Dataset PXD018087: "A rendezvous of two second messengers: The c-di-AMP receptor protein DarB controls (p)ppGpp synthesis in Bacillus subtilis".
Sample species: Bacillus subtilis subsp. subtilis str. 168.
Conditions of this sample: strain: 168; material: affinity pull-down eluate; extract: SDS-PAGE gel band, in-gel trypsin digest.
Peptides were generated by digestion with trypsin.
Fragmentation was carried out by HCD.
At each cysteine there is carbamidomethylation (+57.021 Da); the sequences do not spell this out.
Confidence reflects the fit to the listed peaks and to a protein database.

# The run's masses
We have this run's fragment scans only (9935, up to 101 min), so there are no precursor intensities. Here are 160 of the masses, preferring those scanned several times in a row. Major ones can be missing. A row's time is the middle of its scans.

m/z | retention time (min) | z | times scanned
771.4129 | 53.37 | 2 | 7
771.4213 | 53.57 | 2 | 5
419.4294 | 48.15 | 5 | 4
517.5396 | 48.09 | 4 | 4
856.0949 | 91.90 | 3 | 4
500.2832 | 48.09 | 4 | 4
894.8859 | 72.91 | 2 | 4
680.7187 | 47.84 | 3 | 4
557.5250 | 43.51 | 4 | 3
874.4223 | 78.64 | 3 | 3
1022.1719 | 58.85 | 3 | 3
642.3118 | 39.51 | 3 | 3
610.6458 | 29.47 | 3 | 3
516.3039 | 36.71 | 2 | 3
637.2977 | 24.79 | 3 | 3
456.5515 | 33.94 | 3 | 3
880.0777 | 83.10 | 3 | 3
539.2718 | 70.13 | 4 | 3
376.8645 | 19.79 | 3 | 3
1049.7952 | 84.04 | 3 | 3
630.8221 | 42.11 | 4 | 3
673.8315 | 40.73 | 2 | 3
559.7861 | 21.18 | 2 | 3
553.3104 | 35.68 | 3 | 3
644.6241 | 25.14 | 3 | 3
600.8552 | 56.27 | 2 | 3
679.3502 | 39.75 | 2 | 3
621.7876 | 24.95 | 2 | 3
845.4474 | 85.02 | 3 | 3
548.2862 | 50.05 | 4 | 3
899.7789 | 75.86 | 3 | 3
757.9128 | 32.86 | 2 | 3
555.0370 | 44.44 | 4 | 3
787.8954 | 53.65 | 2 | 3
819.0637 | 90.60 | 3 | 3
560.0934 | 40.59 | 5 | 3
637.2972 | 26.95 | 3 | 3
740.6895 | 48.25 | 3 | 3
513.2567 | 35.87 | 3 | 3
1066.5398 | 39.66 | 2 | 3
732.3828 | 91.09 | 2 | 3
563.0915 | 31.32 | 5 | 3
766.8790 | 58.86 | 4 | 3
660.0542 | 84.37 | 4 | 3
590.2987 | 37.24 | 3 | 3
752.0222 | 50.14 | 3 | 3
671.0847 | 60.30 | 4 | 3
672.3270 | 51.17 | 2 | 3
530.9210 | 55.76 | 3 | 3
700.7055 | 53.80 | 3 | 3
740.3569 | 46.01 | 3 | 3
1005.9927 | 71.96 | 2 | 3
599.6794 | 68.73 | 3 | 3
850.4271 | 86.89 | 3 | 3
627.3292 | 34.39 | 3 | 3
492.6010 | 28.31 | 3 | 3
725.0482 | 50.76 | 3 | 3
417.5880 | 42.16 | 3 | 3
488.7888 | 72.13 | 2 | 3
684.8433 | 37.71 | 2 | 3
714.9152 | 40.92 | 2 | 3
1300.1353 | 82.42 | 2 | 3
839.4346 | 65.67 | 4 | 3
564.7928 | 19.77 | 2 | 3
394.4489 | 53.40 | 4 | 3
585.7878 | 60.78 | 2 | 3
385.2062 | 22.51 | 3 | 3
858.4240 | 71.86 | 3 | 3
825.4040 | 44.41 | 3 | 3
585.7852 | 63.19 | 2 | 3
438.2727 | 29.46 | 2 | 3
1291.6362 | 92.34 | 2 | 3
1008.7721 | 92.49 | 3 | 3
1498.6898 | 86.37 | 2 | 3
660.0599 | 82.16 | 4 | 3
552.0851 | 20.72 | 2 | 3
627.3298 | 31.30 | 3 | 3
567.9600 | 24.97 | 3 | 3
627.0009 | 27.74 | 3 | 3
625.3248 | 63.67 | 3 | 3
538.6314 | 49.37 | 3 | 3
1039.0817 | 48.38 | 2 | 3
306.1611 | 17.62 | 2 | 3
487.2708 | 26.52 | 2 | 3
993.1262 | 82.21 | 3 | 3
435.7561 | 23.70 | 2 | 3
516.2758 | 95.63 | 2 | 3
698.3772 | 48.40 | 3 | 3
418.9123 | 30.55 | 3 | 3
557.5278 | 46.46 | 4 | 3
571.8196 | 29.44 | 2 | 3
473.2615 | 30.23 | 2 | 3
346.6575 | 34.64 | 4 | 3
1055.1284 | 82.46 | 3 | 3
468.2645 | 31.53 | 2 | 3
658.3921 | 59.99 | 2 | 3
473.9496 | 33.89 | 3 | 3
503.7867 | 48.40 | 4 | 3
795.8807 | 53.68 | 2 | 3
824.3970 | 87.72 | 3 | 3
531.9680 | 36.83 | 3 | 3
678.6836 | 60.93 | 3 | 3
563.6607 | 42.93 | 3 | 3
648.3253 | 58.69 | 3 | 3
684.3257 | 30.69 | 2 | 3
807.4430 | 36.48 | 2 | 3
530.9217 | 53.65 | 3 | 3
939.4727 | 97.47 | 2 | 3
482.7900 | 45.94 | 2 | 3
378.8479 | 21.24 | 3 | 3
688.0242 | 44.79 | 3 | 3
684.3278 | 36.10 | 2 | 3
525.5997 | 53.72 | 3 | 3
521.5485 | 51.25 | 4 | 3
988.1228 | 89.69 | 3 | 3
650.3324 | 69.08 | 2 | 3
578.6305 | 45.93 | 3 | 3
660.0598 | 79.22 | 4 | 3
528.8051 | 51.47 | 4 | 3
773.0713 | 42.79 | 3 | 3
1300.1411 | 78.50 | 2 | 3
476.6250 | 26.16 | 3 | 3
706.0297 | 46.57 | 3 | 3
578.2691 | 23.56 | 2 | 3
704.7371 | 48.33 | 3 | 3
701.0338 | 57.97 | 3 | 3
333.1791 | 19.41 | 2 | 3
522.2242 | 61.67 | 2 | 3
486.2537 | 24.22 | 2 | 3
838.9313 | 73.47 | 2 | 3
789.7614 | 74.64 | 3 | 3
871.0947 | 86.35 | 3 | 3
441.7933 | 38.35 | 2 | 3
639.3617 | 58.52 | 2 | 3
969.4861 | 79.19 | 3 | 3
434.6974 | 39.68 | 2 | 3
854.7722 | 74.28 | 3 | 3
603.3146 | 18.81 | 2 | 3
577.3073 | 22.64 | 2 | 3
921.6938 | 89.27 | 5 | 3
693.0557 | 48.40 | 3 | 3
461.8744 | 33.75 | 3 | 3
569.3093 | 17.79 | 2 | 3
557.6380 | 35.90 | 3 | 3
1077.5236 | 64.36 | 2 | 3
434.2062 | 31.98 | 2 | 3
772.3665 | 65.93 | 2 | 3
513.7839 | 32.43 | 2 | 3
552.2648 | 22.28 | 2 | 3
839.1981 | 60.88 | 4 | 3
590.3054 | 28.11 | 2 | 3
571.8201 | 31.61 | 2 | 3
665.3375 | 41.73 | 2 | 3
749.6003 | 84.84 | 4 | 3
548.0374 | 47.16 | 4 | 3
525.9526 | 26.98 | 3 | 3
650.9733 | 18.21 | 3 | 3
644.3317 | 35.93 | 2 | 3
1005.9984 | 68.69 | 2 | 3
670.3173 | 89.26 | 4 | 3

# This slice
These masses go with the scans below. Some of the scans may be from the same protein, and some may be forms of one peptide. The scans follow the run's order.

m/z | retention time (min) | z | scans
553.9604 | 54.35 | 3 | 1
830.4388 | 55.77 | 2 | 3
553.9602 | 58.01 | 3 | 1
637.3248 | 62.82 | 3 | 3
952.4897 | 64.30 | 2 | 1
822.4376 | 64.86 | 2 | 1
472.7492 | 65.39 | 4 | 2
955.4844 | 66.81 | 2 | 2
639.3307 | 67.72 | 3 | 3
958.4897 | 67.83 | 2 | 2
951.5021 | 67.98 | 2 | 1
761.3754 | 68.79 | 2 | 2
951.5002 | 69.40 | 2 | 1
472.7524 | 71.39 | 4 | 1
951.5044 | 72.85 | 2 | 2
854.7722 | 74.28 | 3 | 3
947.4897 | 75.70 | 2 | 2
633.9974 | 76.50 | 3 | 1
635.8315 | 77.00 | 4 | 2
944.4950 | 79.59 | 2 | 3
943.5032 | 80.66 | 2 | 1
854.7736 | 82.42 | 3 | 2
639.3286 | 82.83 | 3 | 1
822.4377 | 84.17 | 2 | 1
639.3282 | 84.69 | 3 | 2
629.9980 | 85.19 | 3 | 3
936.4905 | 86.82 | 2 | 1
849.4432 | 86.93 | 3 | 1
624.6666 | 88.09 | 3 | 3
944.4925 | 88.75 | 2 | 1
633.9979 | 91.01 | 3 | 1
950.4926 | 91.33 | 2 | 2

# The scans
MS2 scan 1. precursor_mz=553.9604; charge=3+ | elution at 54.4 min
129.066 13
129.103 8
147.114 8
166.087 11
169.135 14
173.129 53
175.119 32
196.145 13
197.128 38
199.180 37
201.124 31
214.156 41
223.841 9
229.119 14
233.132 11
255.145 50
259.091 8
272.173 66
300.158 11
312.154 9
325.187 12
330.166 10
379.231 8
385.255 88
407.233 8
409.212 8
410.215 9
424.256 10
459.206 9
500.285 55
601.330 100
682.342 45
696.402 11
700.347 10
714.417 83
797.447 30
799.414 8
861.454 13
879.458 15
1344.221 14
Best hit: QITVEEVM[Oxidation]LTDIPR (99%)
Interpreted peaks: 173.129 (int(TV-CO)), 175.119 (y1), 201.124 (int(TV)), 214.156 (a2), 229.119 (int(VE)), 255.145 (y2-NH3), 259.091 (int(EE)), 272.173 (y2), 312.154 (int(TVE-H2O)), 325.187 (b3-H2O), 330.166 (int(TVE)), 385.255 (y3), 424.256 (b4-H2O), 459.206 (int(TVEE)), 500.285 (y4), 601.330 (y5), 682.342 (b6-H2O), 696.402 (y6-H2O), 700.347 (b6), 714.417 (y6), 799.414 (b7), 861.454 (y7)

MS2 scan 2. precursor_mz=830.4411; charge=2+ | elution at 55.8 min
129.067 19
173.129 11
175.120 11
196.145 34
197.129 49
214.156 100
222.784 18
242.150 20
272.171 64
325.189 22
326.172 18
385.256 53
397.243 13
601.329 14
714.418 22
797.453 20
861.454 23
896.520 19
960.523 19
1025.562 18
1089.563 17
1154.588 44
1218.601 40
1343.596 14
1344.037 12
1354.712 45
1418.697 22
Same neutral mass as scan 1, at another charge. Recurring here: that scan's y1, y2, y3, y5, y6 and y7.
Best hit: QITVEEVM[Oxidation]LTDIPR (99%)
Interpreted peaks: 175.120 (y1), 214.156 (a2), 242.150 (b2), 272.171 (y2), 325.189 (b3-H2O), 326.172 (b3-NH3), 385.256 (y3), 601.329 (y5), 714.418 (y6), 797.453 (y7-CH4SO), 861.454 (y7), 896.520 (y8-CH4SO), 960.523 (y8), 1025.562 (y9-CH4SO), 1089.563 (y9), 1218.601 (y10), 1418.697 (y12)

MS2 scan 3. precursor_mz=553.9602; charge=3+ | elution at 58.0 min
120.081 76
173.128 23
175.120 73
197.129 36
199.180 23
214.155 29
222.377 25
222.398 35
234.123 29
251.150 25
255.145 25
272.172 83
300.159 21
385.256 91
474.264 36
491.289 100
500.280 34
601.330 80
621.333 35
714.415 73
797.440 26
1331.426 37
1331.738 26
The same precursor as scan 1, but 4 min later. Shared peaks include that scan's y1, y2, y3, y4, y5 and y6.
Best hit: QITVEEVM[Oxidation]LTDIPR (90%)
Interpreted peaks: 175.120 (y1), 214.155 (a2), 255.145 (y2-NH3), 272.172 (y2), 385.256 (y3), 500.280 (y4), 601.330 (y5), 714.415 (y6)

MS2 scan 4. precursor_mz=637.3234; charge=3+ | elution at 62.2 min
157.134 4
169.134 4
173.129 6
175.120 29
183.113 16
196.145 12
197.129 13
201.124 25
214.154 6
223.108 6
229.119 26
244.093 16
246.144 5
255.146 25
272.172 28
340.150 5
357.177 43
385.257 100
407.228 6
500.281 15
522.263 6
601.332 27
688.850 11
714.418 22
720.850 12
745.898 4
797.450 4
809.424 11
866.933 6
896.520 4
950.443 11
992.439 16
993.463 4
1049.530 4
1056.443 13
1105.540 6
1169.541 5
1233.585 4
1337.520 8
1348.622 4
Relative to scan 2, the neutral mass is about 250.08 Da heavier. Shared peaks include that scan's y1, y2, y3, y5 and y6.
Best hit: LDQITVEEVM[Oxidation]LTDIPR, carrying a sodium ion in place of a proton (+21.982 Da) at an undetermined site (90%)
Interpreted peaks: 175.120 (y1), 201.124 (a2), 229.119 (b2), 244.093 (int(DQ)), 255.146 (y2-NH3), 272.172 (y2), 340.150 (b3-NH3), 357.177 (b3), 385.257 (y3), 500.281 (y4), 601.332 (y5), 714.418 (y6), 720.850 (y12++), 797.450 (y7-CH4SO), 896.520 (y8-CH4SO), 950.443 (b8)

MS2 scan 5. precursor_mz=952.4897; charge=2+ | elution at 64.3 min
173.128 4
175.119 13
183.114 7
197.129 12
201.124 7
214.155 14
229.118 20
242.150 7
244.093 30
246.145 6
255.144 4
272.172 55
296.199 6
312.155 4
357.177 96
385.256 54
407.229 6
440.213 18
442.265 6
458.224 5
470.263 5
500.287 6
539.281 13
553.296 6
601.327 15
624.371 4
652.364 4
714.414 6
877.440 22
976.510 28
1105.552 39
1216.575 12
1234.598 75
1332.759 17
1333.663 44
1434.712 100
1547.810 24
Against scan 4, this peptide measures about 5.98 Da lighter. Shared peaks include scan 4's b2, b3, y1, y2, y3, y4, y5 and y6.
Best hit: LDQITVEEVM[Dioxidation]LTDIPR (90%)
Interpreted peaks: 175.119 (y1), 201.124 (a2), 214.155 (int(QI-CO)), 229.118 (b2), 242.150 (int(QI)), 244.093 (int(DQ)), 255.144 (y2-NH3), 272.172 (y2), 357.177 (b3), 385.256 (y3), 442.265 (a4), 458.224 (int(DQIT)), 470.263 (b4), 500.287 (y4), 553.296 (b5-H2O), 601.327 (y5), 652.364 (b6-H2O), 714.414 (y6), 877.440 (y7), 976.510 (y8), 1105.552 (y9), 1216.575 (y10-H2O), 1234.598 (y10), 1333.663 (y11), 1434.712 (y12), 1547.810 (y13)

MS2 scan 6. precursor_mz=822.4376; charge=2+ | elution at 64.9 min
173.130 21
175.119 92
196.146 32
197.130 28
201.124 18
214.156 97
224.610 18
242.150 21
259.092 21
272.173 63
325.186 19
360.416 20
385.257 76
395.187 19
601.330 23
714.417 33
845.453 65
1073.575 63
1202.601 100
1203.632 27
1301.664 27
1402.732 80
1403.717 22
Compared with scan 3, the neutral mass is about 16.00 Da lighter. The peaks in common include scan 3's y1, y2, y3, y5 and y6.
Best hit: QITVEEVMLTDIPR (99%)
Interpreted peaks: 173.130 (int(TV-CO)), 175.119 (y1), 201.124 (int(TV)), 214.156 (a2), 242.150 (b2), 259.092 (int(EE)), 272.173 (y2), 325.186 (b3-H2O), 385.257 (y3), 601.330 (y5), 714.417 (y6), 845.453 (y7), 1073.575 (y9), 1202.601 (y10), 1301.664 (y11), 1402.732 (y12)

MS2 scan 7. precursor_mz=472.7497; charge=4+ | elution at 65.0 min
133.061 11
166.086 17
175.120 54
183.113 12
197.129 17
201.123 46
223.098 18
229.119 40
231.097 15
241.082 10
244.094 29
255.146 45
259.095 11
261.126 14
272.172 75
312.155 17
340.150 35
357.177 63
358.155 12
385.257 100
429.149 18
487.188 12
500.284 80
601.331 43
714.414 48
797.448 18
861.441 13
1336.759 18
Relative to scan 4, the neutral mass is about 21.98 Da lighter. Recurring here: that scan's b2, b3, y1, y2, y3, y4, y5 and y6.
Best hit: LDQITVEEVM[Oxidation]LTDIPR (99%)
Interpreted peaks: 175.120 (y1), 201.123 (a2), 229.119 (b2), 231.097 (int(EE-CO)), 241.082 (int(EE-H2O)), 244.094 (int(DQ)), 255.146 (y2-NH3), 259.095 (int(EE)), 261.126 (int(M[Oxidation]L)), 272.172 (y2), 340.150 (b3-NH3), 357.177 (b3), 385.257 (y3), 500.284 (y4), 601.331 (y5), 714.414 (y6), 797.448 (y7-CH4SO)

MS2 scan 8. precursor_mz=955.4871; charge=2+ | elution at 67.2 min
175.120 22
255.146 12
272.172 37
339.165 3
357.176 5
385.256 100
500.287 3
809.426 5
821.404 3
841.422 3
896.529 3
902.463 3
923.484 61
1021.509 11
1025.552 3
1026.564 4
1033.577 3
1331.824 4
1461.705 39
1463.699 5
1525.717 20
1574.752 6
Best hit: LDQITVEEVM[Oxidation]LTDIPR, carrying a sodium ion in place of a proton (+21.982 Da) at an undetermined site (40%); alternatively something else (60%)
Interpreted peaks: 175.120 (y1), 255.146 (y2-NH3), 272.172 (y2), 339.165 (b3-H2O), 357.176 (b3), 385.256 (y3), 500.287 (y4), 809.426 (y14-CH4SO++), 821.404 (b7), 841.422 (y14++), 923.484 (precursor-CH4SO++), 1461.705 (b13-CH4SO), 1525.717 (b13)

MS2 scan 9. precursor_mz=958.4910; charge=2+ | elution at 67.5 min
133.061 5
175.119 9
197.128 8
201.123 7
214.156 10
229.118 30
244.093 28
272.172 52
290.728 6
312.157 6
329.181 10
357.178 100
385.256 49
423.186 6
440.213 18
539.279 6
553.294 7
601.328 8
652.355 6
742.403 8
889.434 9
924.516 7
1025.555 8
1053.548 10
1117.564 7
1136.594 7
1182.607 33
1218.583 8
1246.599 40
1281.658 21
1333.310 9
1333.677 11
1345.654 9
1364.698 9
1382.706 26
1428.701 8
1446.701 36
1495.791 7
Compared with scan 7, the neutral mass is about 28.00 Da heavier. The peaks in common include scan 7's b2, b3, y1, y2 and y3. Shifted by that mass: scan 7's y6 to 742.403.
Best hit: LDQITVEEVM[Oxidation]LT[Formyl]DIPR (70%); alternatively something else (30%)
Interpreted peaks: 175.119 (y1), 201.123 (a2), 229.118 (b2), 244.093 (int(DQ)), 272.172 (y2), 329.181 (a3), 357.178 (b3), 385.256 (y3), 553.294 (b5-H2O), 742.403 (y6), 889.434 (y7), 924.516 (y8-CH4SO), 1117.564 (y9), 1182.607 (y10-CH4SO), 1246.599 (y10), 1345.654 (y11), 1428.701 (y12-H2O), 1446.701 (y12), 1495.791 (y13-CH4SO)

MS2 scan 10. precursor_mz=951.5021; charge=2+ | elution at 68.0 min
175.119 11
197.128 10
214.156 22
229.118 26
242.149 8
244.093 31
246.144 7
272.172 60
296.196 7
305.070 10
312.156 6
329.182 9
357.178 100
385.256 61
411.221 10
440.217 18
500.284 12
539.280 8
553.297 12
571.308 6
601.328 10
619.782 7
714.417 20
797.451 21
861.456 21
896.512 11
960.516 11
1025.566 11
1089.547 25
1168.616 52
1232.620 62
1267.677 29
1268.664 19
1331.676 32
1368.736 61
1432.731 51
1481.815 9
Against scan 7, the neutral mass is about 14.02 Da heavier. The peaks in common include scan 7's b2, b3, y1, y2, y3, y4, y5 and y6.
Best hit: LDQITVE[Methyl]EVM[Oxidation]LTDIPR (85%); alternatively something else (15%)
Interpreted peaks: 175.119 (y1), 214.156 (int(QI-CO)), 229.118 (b2), 242.149 (int(QI)), 244.093 (int(DQ)), 272.172 (y2), 329.182 (a3), 357.178 (b3), 385.256 (y3), 500.284 (y4), 553.297 (b5-H2O), 571.308 (b5), 601.328 (y5), 714.417 (y6), 797.451 (y7-CH4SO), 861.456 (y7), 960.516 (y8), 1025.566 (y9-CH4SO), 1089.547 (y9), 1168.616 (y10-CH4SO), 1232.620 (y10), 1331.676 (y11), 1368.736 (y12-CH4SO), 1432.731 (y12), 1481.815 (y13-CH4SO)

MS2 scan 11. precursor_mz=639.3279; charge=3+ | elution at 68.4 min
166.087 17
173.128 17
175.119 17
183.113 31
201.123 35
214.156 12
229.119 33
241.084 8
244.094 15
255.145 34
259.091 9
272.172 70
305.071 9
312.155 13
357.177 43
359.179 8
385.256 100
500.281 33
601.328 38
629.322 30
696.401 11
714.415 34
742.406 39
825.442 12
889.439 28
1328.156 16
Compared with scan 7, the neutral mass is about 27.99 Da heavier. The peaks in common include that scan's b2, b3, y1, y2, y3 and y4. Shifted by that mass: that scan's y5 to 629.322, y6 to 742.406.
Best hit: LDQITVEEVM[Oxidation]LT[Formyl]DIPR (70%); alternatively LDQIT[Formyl]VEEVM[Oxidation]LTDIPR (15%); alternatively something else (15%)
The site of the modification is ambiguous.
Interpreted peaks, assuming the first: 175.119 (y1), 201.123 (a2), 229.119 (b2), 241.084 (int(EE-H2O)), 244.094 (int(DQ)), 255.145 (y2-NH3), 259.091 (int(EE)), 272.172 (y2), 357.177 (b3), 385.256 (y3), 500.281 (y4), 629.322 (y5), 742.406 (y6), 825.442 (y7-CH4SO), 889.439 (y7)

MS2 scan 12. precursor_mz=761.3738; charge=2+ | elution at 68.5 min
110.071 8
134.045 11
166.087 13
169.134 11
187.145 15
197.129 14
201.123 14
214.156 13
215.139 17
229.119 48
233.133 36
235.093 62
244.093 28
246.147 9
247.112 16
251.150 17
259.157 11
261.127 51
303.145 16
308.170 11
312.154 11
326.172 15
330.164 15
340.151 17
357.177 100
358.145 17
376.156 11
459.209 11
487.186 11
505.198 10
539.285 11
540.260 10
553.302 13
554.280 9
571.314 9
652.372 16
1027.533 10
Relative to scan 7, this peptide measures about 366.24 Da lighter. Shared peaks include scan 7's b2 and b3. Shifted by that mass: scan 7's y4 to 134.045 (y1 here), y5 to 235.093 (y2 here).
Best hit: LDQITVEEVM[Oxidation]LTD (99%)
Interpreted peaks: 134.045 (y1), 187.145 (int(IT-CO)), 197.129 (int(IT-H2O)), 201.123 (a2), 215.139 (int(IT)), 229.119 (b2), 233.133 (int(M[Oxidation]L-CO)), 235.093 (y2), 244.093 (int(DQ)), 247.112 (int(VM[Oxidation])), 261.127 (int(M[Oxidation]L)), 330.164 (y3-H2O), 340.151 (b3-NH3), 357.177 (b3), 358.145 (int(EVM[Oxidation]-H2O)), 376.156 (int(EVM[Oxidation])), 459.209 (int(TVEE)), 505.198 (int(EEVM[Oxidation])), 553.302 (b5-H2O), 554.280 (b5-NH3), 571.314 (b5), 652.372 (b6-H2O), 1027.533 (b9)

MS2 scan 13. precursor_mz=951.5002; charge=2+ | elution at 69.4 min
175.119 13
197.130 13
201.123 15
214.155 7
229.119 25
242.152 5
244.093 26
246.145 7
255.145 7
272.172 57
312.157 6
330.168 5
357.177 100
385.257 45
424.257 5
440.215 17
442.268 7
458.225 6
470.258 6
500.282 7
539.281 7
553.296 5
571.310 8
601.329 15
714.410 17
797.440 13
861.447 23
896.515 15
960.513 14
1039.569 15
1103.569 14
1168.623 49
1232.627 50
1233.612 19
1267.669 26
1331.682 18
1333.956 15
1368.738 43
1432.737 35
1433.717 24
Same precursor as scan 10. A modification may sit on another residue here, which would move the fragments between the two sites. The peaks in common include scan 10's y4, y5, y6, y7, y8, y10, y11 and y12.
Best hit: LDQITVEE[Methyl]VM[Oxidation]LTDIPR (90%)
Interpreted peaks: 175.119 (y1), 201.123 (a2), 214.155 (int(QI-CO)), 229.119 (b2), 242.152 (int(QI)), 244.093 (int(DQ)), 255.145 (y2-NH3), 272.172 (y2), 312.157 (int(TVE-H2O)), 330.168 (int(TVE)), 357.177 (b3), 385.257 (y3), 442.268 (a4), 458.225 (int(DQIT)), 470.258 (b4), 500.282 (y4), 553.296 (b5-H2O), 571.310 (b5), 601.329 (y5), 714.410 (y6), 861.447 (y7), 896.515 (y8-CH4SO), 960.513 (y8), 1103.569 (y9), 1168.623 (y10-CH4SO), 1232.627 (y10), 1331.682 (y11), 1368.738 (y12-CH4SO), 1432.737 (y12)

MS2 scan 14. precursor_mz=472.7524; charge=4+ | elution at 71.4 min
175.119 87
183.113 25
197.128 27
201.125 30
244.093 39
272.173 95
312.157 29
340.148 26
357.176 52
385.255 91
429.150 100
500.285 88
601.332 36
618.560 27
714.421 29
Same precursor as scan 7, but 6 min later. Shared peaks include that scan's b3, y1, y2, y3, y4, y5 and y6.
Best hit: LDQITVEEVM[Oxidation]LTDIPR (90%)
Interpreted peaks: 175.119 (y1), 201.125 (a2), 244.093 (int(DQ)), 272.173 (y2), 340.148 (b3-NH3), 357.176 (b3), 385.255 (y3), 500.285 (y4), 601.332 (y5), 714.421 (y6)

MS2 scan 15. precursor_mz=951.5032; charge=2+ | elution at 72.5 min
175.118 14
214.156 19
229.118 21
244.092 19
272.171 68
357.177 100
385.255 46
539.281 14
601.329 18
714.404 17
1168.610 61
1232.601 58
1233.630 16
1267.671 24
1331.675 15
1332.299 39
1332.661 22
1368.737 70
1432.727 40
Best hit: LDQITVE[Methyl]EVM[Oxidation]LTDIPR (45%); alternatively LDQITVEE[Methyl]VM[Oxidation]LTDIPR (45%)
The site of the modification is ambiguous.
Interpreted peaks, assuming the first: 175.118 (y1), 229.118 (b2), 244.092 (int(DQ)), 272.171 (y2), 357.177 (b3), 385.255 (y3), 601.329 (y5), 714.404 (y6), 1168.610 (y10-CH4SO), 1232.601 (y10), 1331.675 (y11), 1368.737 (y12-CH4SO), 1432.727 (y12)

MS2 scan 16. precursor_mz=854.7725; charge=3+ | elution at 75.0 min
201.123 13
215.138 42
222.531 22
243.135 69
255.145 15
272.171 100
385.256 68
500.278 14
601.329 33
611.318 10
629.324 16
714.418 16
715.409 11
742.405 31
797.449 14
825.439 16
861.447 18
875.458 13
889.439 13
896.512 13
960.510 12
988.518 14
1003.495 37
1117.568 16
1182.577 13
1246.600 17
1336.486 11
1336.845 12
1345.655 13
Best hit: no reliable match

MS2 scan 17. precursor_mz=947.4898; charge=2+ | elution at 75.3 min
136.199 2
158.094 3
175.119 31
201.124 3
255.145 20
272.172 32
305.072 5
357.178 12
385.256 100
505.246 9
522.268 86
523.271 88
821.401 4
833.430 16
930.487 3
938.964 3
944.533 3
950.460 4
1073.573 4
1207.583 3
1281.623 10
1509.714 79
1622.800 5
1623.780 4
Best hit: LDQITVEEVMLTDIPR + a sodium ion in place of a proton (+21.982 Da) (site open) (40%); alternatively something else (60%)
Interpreted peaks: 158.094 (y1-NH3), 175.119 (y1), 201.124 (a2), 255.145 (y2-NH3), 272.172 (y2), 357.178 (b3), 385.256 (y3), 821.401 (b7), 833.430 (y14++), 938.964 (precursor-NH3++), 944.533 (y8), 1073.573 (y9), 1509.714 (b13), 1622.800 (b14)

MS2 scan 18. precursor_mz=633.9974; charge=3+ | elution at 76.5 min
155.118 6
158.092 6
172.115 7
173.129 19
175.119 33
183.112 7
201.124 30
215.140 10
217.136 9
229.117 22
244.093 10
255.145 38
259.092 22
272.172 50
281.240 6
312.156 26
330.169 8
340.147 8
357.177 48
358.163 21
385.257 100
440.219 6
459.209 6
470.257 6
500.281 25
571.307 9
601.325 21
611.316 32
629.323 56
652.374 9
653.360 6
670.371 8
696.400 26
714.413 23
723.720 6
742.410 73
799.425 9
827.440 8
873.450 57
Against scan 5, this peptide measures about 3.99 Da lighter. Shared peaks include that scan's b2, b3, b4, y1, y2, y3 and y4. Shifted by that mass: that scan's y7 to 873.450.
Best hit: LDQITVEEVMLT[Formyl]DIPR (90%)
Interpreted peaks: 158.092 (y1-NH3), 175.119 (y1), 201.124 (a2), 215.140 (int(IT)), 229.117 (b2), 244.093 (int(DQ)), 255.145 (y2-NH3), 259.092 (int(EE)), 272.172 (y2), 340.147 (b3-NH3), 357.177 (b3), 358.163 (int(VEE)), 385.257 (y3), 459.209 (int(TVEE)), 470.257 (b4), 500.281 (y4), 571.307 (b5), 611.316 (y5-H2O), 629.323 (y5), 652.374 (b6-H2O), 653.360 (b6-NH3), 670.371 (b6), 742.410 (y6), 799.425 (b7), 827.440 (y14-H2O++), 873.450 (y7)

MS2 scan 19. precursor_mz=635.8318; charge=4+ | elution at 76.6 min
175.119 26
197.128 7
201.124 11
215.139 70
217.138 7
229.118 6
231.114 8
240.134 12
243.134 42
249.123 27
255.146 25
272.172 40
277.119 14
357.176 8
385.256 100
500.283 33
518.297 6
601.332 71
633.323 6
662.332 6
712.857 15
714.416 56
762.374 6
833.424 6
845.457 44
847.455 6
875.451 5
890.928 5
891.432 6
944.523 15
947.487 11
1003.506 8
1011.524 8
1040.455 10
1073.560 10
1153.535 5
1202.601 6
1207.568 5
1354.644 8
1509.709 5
Relative to scan 4, the neutral mass is about 630.35 Da heavier. Recurring here: scan 4's y1, y2, y3, y4, y5 and y6.
Best hit: IEFEKLDQITVEEVMLTDIPR, carrying a sodium ion in place of a proton (+21.982 Da) at an undetermined site (90%)
Interpreted peaks: 175.119 (y1), 201.124 (int(TV)), 215.139 (a2), 229.118 (int(LD)), 231.114 (int(VM)), 243.134 (b2), 249.123 (int(EF-CO)), 255.146 (y2-NH3), 272.172 (y2), 277.119 (int(EF)), 357.176 (int(LDQ)), 385.256 (y3), 500.283 (y4), 518.297 (int(FEKL)), 601.332 (y5), 662.332 (y11++), 712.857 (y12++), 714.416 (y6), 833.424 (y14++), 845.457 (y7), 847.455 (a7), 875.451 (b7), 944.523 (y8), 947.487 (y16++), 1003.506 (b8), 1011.524 (y17++), 1073.560 (y9), 1207.568 (y10-NH3)

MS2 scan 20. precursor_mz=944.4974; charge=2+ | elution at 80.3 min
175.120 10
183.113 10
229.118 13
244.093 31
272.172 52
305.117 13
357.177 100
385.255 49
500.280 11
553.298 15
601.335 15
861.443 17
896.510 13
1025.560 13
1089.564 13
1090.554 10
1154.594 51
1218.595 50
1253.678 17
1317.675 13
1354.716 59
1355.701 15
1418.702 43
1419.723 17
Same neutral mass as scan 14, in a different charge state, but 9 min later. Shared peaks include that scan's b3, y1, y2, y3, y4 and y5.
Best hit: LDQITVEEVM[Oxidation]LTDIPR (99%)
Interpreted peaks: 175.120 (y1), 229.118 (b2), 244.093 (int(DQ)), 272.172 (y2), 357.177 (b3), 385.255 (y3), 500.280 (y4), 553.298 (b5-H2O), 601.335 (y5), 861.443 (y7), 1025.560 (y9-CH4SO), 1089.564 (y9), 1218.595 (y10), 1253.678 (y11-CH4SO), 1317.675 (y11), 1354.716 (y12-CH4SO), 1418.702 (y12)

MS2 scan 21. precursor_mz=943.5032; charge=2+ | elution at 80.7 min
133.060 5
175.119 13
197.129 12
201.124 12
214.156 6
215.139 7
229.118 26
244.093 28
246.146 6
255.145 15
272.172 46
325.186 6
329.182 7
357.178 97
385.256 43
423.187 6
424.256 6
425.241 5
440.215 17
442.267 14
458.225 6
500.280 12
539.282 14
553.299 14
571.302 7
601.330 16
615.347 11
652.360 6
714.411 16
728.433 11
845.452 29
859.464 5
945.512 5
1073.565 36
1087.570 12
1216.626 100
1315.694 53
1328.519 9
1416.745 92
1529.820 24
Compared with scan 13, this peptide measures about 15.99 Da lighter. Recurring here: scan 13's b3, b5, y1, y2, y3, y4, y5 and y6. Shifted by that mass: scan 13's y7 to 845.452, y10 to 1216.626, y11 to 1315.694, y12 to 1416.745.
Best hit: LDQITVE[Methyl]EVMLTDIPR (75%); alternatively LDQITVEE[Methyl]VMLTDIPR (15%)
The site of the modification is ambiguous.
Interpreted peaks, assuming the first: 175.119 (y1), 197.129 (int(IT-H2O)), 201.124 (a2), 215.139 (int(IT)), 229.118 (b2), 244.093 (int(DQ)), 255.145 (y2-NH3), 272.172 (y2), 329.182 (a3), 357.178 (b3), 385.256 (y3), 442.267 (int(QITV)), 458.225 (int(DQIT)), 500.280 (y4), 553.299 (b5-H2O), 571.302 (b5), 601.330 (y5), 652.360 (b6-H2O), 714.411 (y6), 845.452 (y7), 1073.565 (y9), 1216.626 (y10), 1315.694 (y11), 1416.745 (y12), 1529.820 (y13)

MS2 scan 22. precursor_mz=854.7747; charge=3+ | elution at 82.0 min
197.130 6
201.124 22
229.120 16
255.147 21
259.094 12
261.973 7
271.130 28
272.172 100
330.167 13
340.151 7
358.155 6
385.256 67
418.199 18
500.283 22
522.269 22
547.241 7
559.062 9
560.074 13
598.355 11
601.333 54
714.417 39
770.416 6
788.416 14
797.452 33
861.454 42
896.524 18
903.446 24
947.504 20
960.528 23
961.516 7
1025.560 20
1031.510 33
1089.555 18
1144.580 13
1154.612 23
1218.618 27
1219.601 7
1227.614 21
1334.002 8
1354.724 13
Against scan 18, this peptide measures about 662.33 Da heavier. The peaks in common include scan 18's y2, y3 and y4.
Best hit: [Formyl]-IEFEKLDQITVEEVM[Oxidation]LTDIPR (85%); alternatively something else (15%)
Interpreted peaks: 201.124 (int(TV)), 229.120 (int(LD)), 255.147 (y2-NH3), 259.094 (int(EE)), 271.130 (b2), 272.172 (y2), 330.167 (int(TVE)), 385.256 (y3), 418.199 (b3), 500.283 (y4), 547.241 (b4), 601.333 (y5), 714.417 (y6), 770.416 (b6-H2O), 788.416 (b6), 797.452 (y7-CH4SO), 861.454 (y7), 896.524 (y8-CH4SO), 903.446 (b7), 960.528 (y8), 1025.560 (y9-CH4SO), 1031.510 (b8), 1089.555 (y9), 1144.580 (b9), 1154.612 (y10-CH4SO), 1218.618 (y10), 1227.614 (b10-H2O), 1354.724 (y12-CH4SO)

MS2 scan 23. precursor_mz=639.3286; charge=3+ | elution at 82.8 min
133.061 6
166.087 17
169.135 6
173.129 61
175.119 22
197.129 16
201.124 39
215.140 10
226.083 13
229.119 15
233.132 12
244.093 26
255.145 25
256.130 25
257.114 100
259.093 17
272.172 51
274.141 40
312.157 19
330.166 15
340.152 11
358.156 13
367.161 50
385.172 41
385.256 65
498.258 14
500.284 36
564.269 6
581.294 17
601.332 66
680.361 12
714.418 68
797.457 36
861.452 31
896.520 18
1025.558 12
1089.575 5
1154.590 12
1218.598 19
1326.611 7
Compared with scan 18, the neutral mass is about 15.99 Da heavier. The peaks in common include scan 18's y1, y2, y3 and y4.
Best hit: [Formyl]-LDQITVEEVM[Oxidation]LTDIPR (85%); alternatively something else (15%)
Interpreted peaks: 173.129 (int(TV-CO)), 175.119 (y1), 197.129 (int(IT-H2O)), 201.124 (int(TV)), 215.140 (int(IT)), 229.119 (a2), 244.093 (int(DQ)), 255.145 (y2-NH3), 257.114 (b2), 259.093 (int(EE)), 272.172 (y2), 312.157 (int(TVE-H2O)), 330.166 (int(TVE)), 367.161 (b3-H2O), 385.172 (b3), 385.256 (y3), 498.258 (b4), 500.284 (y4), 581.294 (b5-H2O), 601.332 (y5), 680.361 (b6-H2O), 714.418 (y6), 797.457 (y7-CH4SO), 861.452 (y7), 896.520 (y8-CH4SO), 1025.558 (y9-CH4SO), 1218.598 (y10)

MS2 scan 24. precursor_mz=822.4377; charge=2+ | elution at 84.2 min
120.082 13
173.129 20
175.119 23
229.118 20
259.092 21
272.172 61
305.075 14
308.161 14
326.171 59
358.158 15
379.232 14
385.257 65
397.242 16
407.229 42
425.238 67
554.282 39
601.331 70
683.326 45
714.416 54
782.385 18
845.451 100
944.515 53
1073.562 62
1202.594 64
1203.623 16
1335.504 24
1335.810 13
The same precursor as scan 6, but 19 min later. Recurring here: that scan's y1, y2, y3, y5, y6, y7, y9 and y10.
Best hit: QITVEEVMLTDIPR (99%)
Interpreted peaks: 175.119 (y1), 229.118 (int(VE)), 259.092 (int(EE)), 272.172 (y2), 326.171 (b3-NH3), 358.158 (int(VEE)), 385.257 (y3), 425.238 (b4-NH3), 554.282 (b5-NH3), 601.331 (y5), 683.326 (b6-NH3), 714.416 (y6), 782.385 (b7-NH3), 845.451 (y7), 944.515 (y8), 1073.562 (y9), 1202.594 (y10)

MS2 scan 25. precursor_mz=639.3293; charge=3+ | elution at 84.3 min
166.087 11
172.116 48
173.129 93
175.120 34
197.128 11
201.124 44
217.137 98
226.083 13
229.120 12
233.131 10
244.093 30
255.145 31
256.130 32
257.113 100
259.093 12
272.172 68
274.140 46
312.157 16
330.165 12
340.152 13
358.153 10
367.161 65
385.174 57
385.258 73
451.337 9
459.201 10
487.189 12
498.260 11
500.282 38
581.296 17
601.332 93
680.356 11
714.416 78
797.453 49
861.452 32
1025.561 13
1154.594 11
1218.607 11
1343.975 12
The same precursor as scan 23. Recurring here: scan 23's y1, y2, y3, y4, y5, y6, y7 and y10.
Best hit: [Formyl]-LDQITVEEVM[Oxidation]LTDIPR (85%); alternatively something else (15%)
Interpreted peaks: 173.129 (int(TV-CO)), 175.120 (y1), 201.124 (int(TV)), 229.120 (a2), 244.093 (int(DQ)), 255.145 (y2-NH3), 257.113 (b2), 259.093 (int(EE)), 272.172 (y2), 312.157 (int(TVE-H2O)), 330.165 (int(TVE)), 367.161 (b3-H2O), 385.174 (b3), 385.258 (y3), 498.260 (b4), 500.282 (y4), 581.296 (b5-H2O), 601.332 (y5), 714.416 (y6), 797.453 (y7-CH4SO), 861.452 (y7), 1025.561 (y9-CH4SO), 1218.607 (y10)

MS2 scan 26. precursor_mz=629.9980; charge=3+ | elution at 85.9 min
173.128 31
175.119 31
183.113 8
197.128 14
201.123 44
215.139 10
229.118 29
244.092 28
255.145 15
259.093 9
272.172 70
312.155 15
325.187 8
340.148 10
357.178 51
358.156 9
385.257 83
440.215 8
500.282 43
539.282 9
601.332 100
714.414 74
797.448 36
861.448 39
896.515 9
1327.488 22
Same neutral mass as scan 7, at another charge, but 21 min later. Recurring here: scan 7's b2, b3, y1, y2, y3, y4, y5 and y6.
Best hit: LDQITVEEVM[Oxidation]LTDIPR (99%)
Interpreted peaks: 175.119 (y1), 197.128 (int(IT-H2O)), 201.123 (a2), 215.139 (int(IT)), 229.118 (b2), 244.092 (int(DQ)), 255.145 (y2-NH3), 259.093 (int(EE)), 272.172 (y2), 340.148 (b3-NH3), 357.178 (b3), 385.257 (y3), 500.282 (y4), 601.332 (y5), 714.414 (y6), 797.448 (y7-CH4SO), 861.448 (y7), 896.515 (y8-CH4SO)

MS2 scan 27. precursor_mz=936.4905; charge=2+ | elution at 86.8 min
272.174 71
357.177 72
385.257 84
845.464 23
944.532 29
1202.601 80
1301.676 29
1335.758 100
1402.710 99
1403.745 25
Relative to scan 7, this peptide measures about 16.00 Da lighter. The peaks in common include scan 7's b3, y2 and y3.
Best hit: LDQITVEEVMLTDIPR (99%)
Interpreted peaks: 272.174 (y2), 357.177 (b3), 385.257 (y3), 845.464 (y7), 944.532 (y8), 1202.601 (y10), 1301.676 (y11), 1402.710 (y12)

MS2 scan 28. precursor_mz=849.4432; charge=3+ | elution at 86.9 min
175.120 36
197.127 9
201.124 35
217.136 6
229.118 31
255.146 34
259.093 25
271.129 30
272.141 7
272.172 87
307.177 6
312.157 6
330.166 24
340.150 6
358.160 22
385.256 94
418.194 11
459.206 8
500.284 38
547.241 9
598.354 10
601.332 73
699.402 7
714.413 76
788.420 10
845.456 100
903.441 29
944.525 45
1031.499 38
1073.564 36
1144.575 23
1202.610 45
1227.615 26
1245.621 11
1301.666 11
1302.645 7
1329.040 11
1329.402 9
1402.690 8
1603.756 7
Against scan 22, this peptide measures about 15.99 Da lighter. Recurring here: that scan's b7, b8, b9, y2, y3, y4, y5 and y6. Shifted by that mass: that scan's y7 to 845.456, y8 to 944.525, y9 to 1073.564, y10 to 1202.610.
Best hit: [Formyl]-IEFEKLDQITVEEVMLTDIPR (80%); alternatively something else (20%)
Interpreted peaks: 175.120 (y1), 201.124 (int(TV)), 229.118 (int(LD)), 255.146 (y2-NH3), 259.093 (int(EE)), 271.129 (b2), 272.172 (y2), 312.157 (int(TVE-H2O)), 330.166 (int(TVE)), 340.150 (int(VEE-H2O)), 358.160 (int(VEE)), 385.256 (y3), 418.194 (b3), 459.206 (int(TVEE)), 500.284 (y4), 547.241 (b4), 601.332 (y5), 714.413 (y6), 788.420 (b6), 845.456 (y7), 903.441 (b7), 944.525 (y8), 1031.499 (b8), 1073.564 (y9), 1144.575 (b9), 1202.610 (y10), 1227.615 (b10-H2O), 1245.621 (b10), 1301.666 (y11)

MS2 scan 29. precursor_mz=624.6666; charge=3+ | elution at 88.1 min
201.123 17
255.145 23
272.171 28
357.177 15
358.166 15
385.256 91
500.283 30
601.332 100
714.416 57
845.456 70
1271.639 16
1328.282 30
Same neutral mass as scan 27, in a different charge state. The peaks in common include that scan's b3, y2, y3 and y7.
Best hit: LDQITVEEVMLTDIPR (90%)
Interpreted peaks: 201.123 (a2), 255.145 (y2-NH3), 272.171 (y2), 357.177 (b3), 385.256 (y3), 500.283 (y4), 601.332 (y5), 714.416 (y6), 845.456 (y7)

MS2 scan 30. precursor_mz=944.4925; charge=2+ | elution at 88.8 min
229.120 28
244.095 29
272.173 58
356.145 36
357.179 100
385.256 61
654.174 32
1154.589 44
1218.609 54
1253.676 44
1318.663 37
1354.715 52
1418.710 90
The same neutral mass as scan 7, at another charge, but 24 min later. Shared peaks include that scan's b2, b3, y2 and y3.
Best hit: LDQITVEEVM[Oxidation]LTDIPR (90%)
Interpreted peaks: 229.120 (b2), 244.095 (int(DQ)), 272.173 (y2), 357.179 (b3), 385.256 (y3), 1218.609 (y10), 1253.676 (y11-CH4SO)

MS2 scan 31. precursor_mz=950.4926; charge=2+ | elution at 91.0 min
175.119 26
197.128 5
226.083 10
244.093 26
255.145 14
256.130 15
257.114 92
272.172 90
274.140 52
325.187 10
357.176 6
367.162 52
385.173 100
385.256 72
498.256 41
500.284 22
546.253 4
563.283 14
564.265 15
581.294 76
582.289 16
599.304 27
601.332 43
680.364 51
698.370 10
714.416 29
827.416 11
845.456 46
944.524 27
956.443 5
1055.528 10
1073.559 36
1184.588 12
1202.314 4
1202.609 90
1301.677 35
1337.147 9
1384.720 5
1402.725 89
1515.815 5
Same neutral mass as scan 18, in a different charge state, but 14 min later. A modification may sit on another residue here, which would move the fragments between the two sites. The peaks in common include scan 18's y1, y2, y3 and y4.
Best hit: [Formyl]-LDQITVEEVMLTDIPR (85%); alternatively something else (15%)
Interpreted peaks: 175.119 (y1), 244.093 (int(DQ)), 255.145 (y2-NH3), 257.114 (b2), 272.172 (y2), 357.176 (a3), 367.162 (b3-H2O), 385.173 (b3), 385.256 (y3), 498.256 (b4), 500.284 (y4), 581.294 (b5-H2O), 599.304 (b5), 601.332 (y5), 680.364 (b6-H2O), 698.370 (b6), 714.416 (y6), 827.416 (b7), 845.456 (y7), 944.524 (y8), 1055.528 (b9), 1073.559 (y9), 1202.609 (y10), 1301.677 (y11), 1384.720 (y12-H2O), 1402.725 (y12), 1515.815 (y13)

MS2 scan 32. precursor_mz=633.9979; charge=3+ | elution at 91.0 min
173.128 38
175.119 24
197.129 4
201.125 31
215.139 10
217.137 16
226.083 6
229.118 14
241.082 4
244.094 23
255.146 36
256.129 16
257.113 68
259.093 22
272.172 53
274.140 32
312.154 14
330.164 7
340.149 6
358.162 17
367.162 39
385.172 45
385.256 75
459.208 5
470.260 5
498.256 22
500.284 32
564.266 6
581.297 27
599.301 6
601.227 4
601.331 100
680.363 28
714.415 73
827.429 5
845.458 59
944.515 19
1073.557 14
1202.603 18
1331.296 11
The same neutral mass as scan 31, in a different charge state and at about the same time. Recurring here: that scan's y3, y4, y5, y6, y7, y8, y9 and y10.
Best hit: [Formyl]-LDQITVEEVMLTDIPR (85%); alternatively something else (15%)
Interpreted peaks: 173.128 (int(TV-CO)), 175.119 (y1), 197.129 (int(IT-H2O)), 201.125 (int(TV)), 215.139 (int(IT)), 229.118 (a2), 241.082 (int(EE-H2O)), 244.094 (int(DQ)), 255.146 (y2-NH3), 257.113 (b2), 259.093 (int(EE)), 272.172 (y2), 312.154 (int(TVE-H2O)), 330.164 (int(TVE)), 340.149 (int(VEE-H2O)), 358.162 (int(VEE)), 367.162 (b3-H2O), 385.172 (b3), 385.256 (y3), 459.208 (int(TVEE)), 470.260 (a4), 498.256 (b4), 500.284 (y4), 581.297 (b5-H2O), 599.301 (b5), 601.331 (y5), 680.363 (b6-H2O), 714.415 (y6), 845.458 (y7), 944.515 (y8), 1073.557 (y9), 1202.603 (y10)

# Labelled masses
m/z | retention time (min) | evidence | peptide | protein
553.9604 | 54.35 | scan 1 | QITVEEVM[Oxidation]LTDIPR | darB
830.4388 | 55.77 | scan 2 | QITVEEVM[Oxidation]LTDIPR | darB
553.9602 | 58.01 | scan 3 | QITVEEVM[Oxidation]LTDIPR | darB
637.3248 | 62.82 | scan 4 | LDQITVEEVM[Oxidation]LTDIPR with a sodium ion in place of a proton (+21.982 Da); the site is not settled | darB
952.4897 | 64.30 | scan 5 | LDQITVEEVM[Dioxidation]LTDIPR | darB
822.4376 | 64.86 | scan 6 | QITVEEVMLTDIPR | darB
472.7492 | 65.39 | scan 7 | LDQITVEEVM[Oxidation]LTDIPR | darB
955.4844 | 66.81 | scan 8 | LDQITVEEVM[Oxidation]LTDIPR, carrying a sodium ion in place of a proton (+21.982 Da) at an undetermined site (only a guess) | darB, if the peptide is right
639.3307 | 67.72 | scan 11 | LDQITVEEVM[Oxidation]LT[Formyl]DIPR (site uncertain) | darB
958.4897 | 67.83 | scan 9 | LDQITVEEVM[Oxidation]LT[Formyl]DIPR (uncertain) | darB, if the peptide is right
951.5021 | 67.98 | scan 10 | LDQITVE[Methyl]EVM[Oxidation]LTDIPR | darB
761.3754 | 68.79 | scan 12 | LDQITVEEVM[Oxidation]LTD | darB
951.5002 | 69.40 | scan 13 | LDQITVEE[Methyl]VM[Oxidation]LTDIPR | darB
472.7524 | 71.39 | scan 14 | LDQITVEEVM[Oxidation]LTDIPR | darB
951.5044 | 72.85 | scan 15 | LDQITVE[Methyl]EVM[Oxidation]LTDIPR (site uncertain) | darB
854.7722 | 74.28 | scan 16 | no label | -
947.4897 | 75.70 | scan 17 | LDQITVEEVMLTDIPR + a sodium ion in place of a proton (+21.982 Da) (site open) (only a guess) | darB, if the peptide is right
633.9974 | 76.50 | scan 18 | LDQITVEEVMLT[Formyl]DIPR | darB
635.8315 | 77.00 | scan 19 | IEFEKLDQITVEEVMLTDIPR plus a sodium ion in place of a proton (+21.982 Da), site not determined | darB
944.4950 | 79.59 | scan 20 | LDQITVEEVM[Oxidation]LTDIPR | darB
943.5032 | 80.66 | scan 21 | LDQITVE[Methyl]EVMLTDIPR (site uncertain) | darB
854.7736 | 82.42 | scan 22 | [Formyl]-IEFEKLDQITVEEVM[Oxidation]LTDIPR | darB
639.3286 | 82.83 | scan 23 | [Formyl]-LDQITVEEVM[Oxidation]LTDIPR | darB
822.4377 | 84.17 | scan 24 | QITVEEVMLTDIPR | darB
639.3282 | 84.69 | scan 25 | [Formyl]-LDQITVEEVM[Oxidation]LTDIPR | darB
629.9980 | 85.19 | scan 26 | LDQITVEEVM[Oxidation]LTDIPR | darB
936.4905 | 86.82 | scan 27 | LDQITVEEVMLTDIPR | darB
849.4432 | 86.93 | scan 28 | [Formyl]-IEFEKLDQITVEEVMLTDIPR (uncertain) | darB, if the peptide is right
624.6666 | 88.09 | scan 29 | LDQITVEEVMLTDIPR | darB
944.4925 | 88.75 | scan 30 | LDQITVEEVM[Oxidation]LTDIPR | darB
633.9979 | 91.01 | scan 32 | [Formyl]-LDQITVEEVMLTDIPR | darB
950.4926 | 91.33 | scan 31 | [Formyl]-LDQITVEEVMLTDIPR | darB

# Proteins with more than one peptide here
- Scans 1, 2, 3, 4, 5, 6, 7, 10, 11, 12, 13, 14, 15, 18, 19, 20, 21, 22, 23, 24, 25, 26, 27, 29, 30, 31 and 32: 4 peptides of Cyclic di-AMP receptor B (darB, O31698). These scans cover residues 76-96 of its 147 residues. Scans 8, 9, 17 and 28 may belong here too.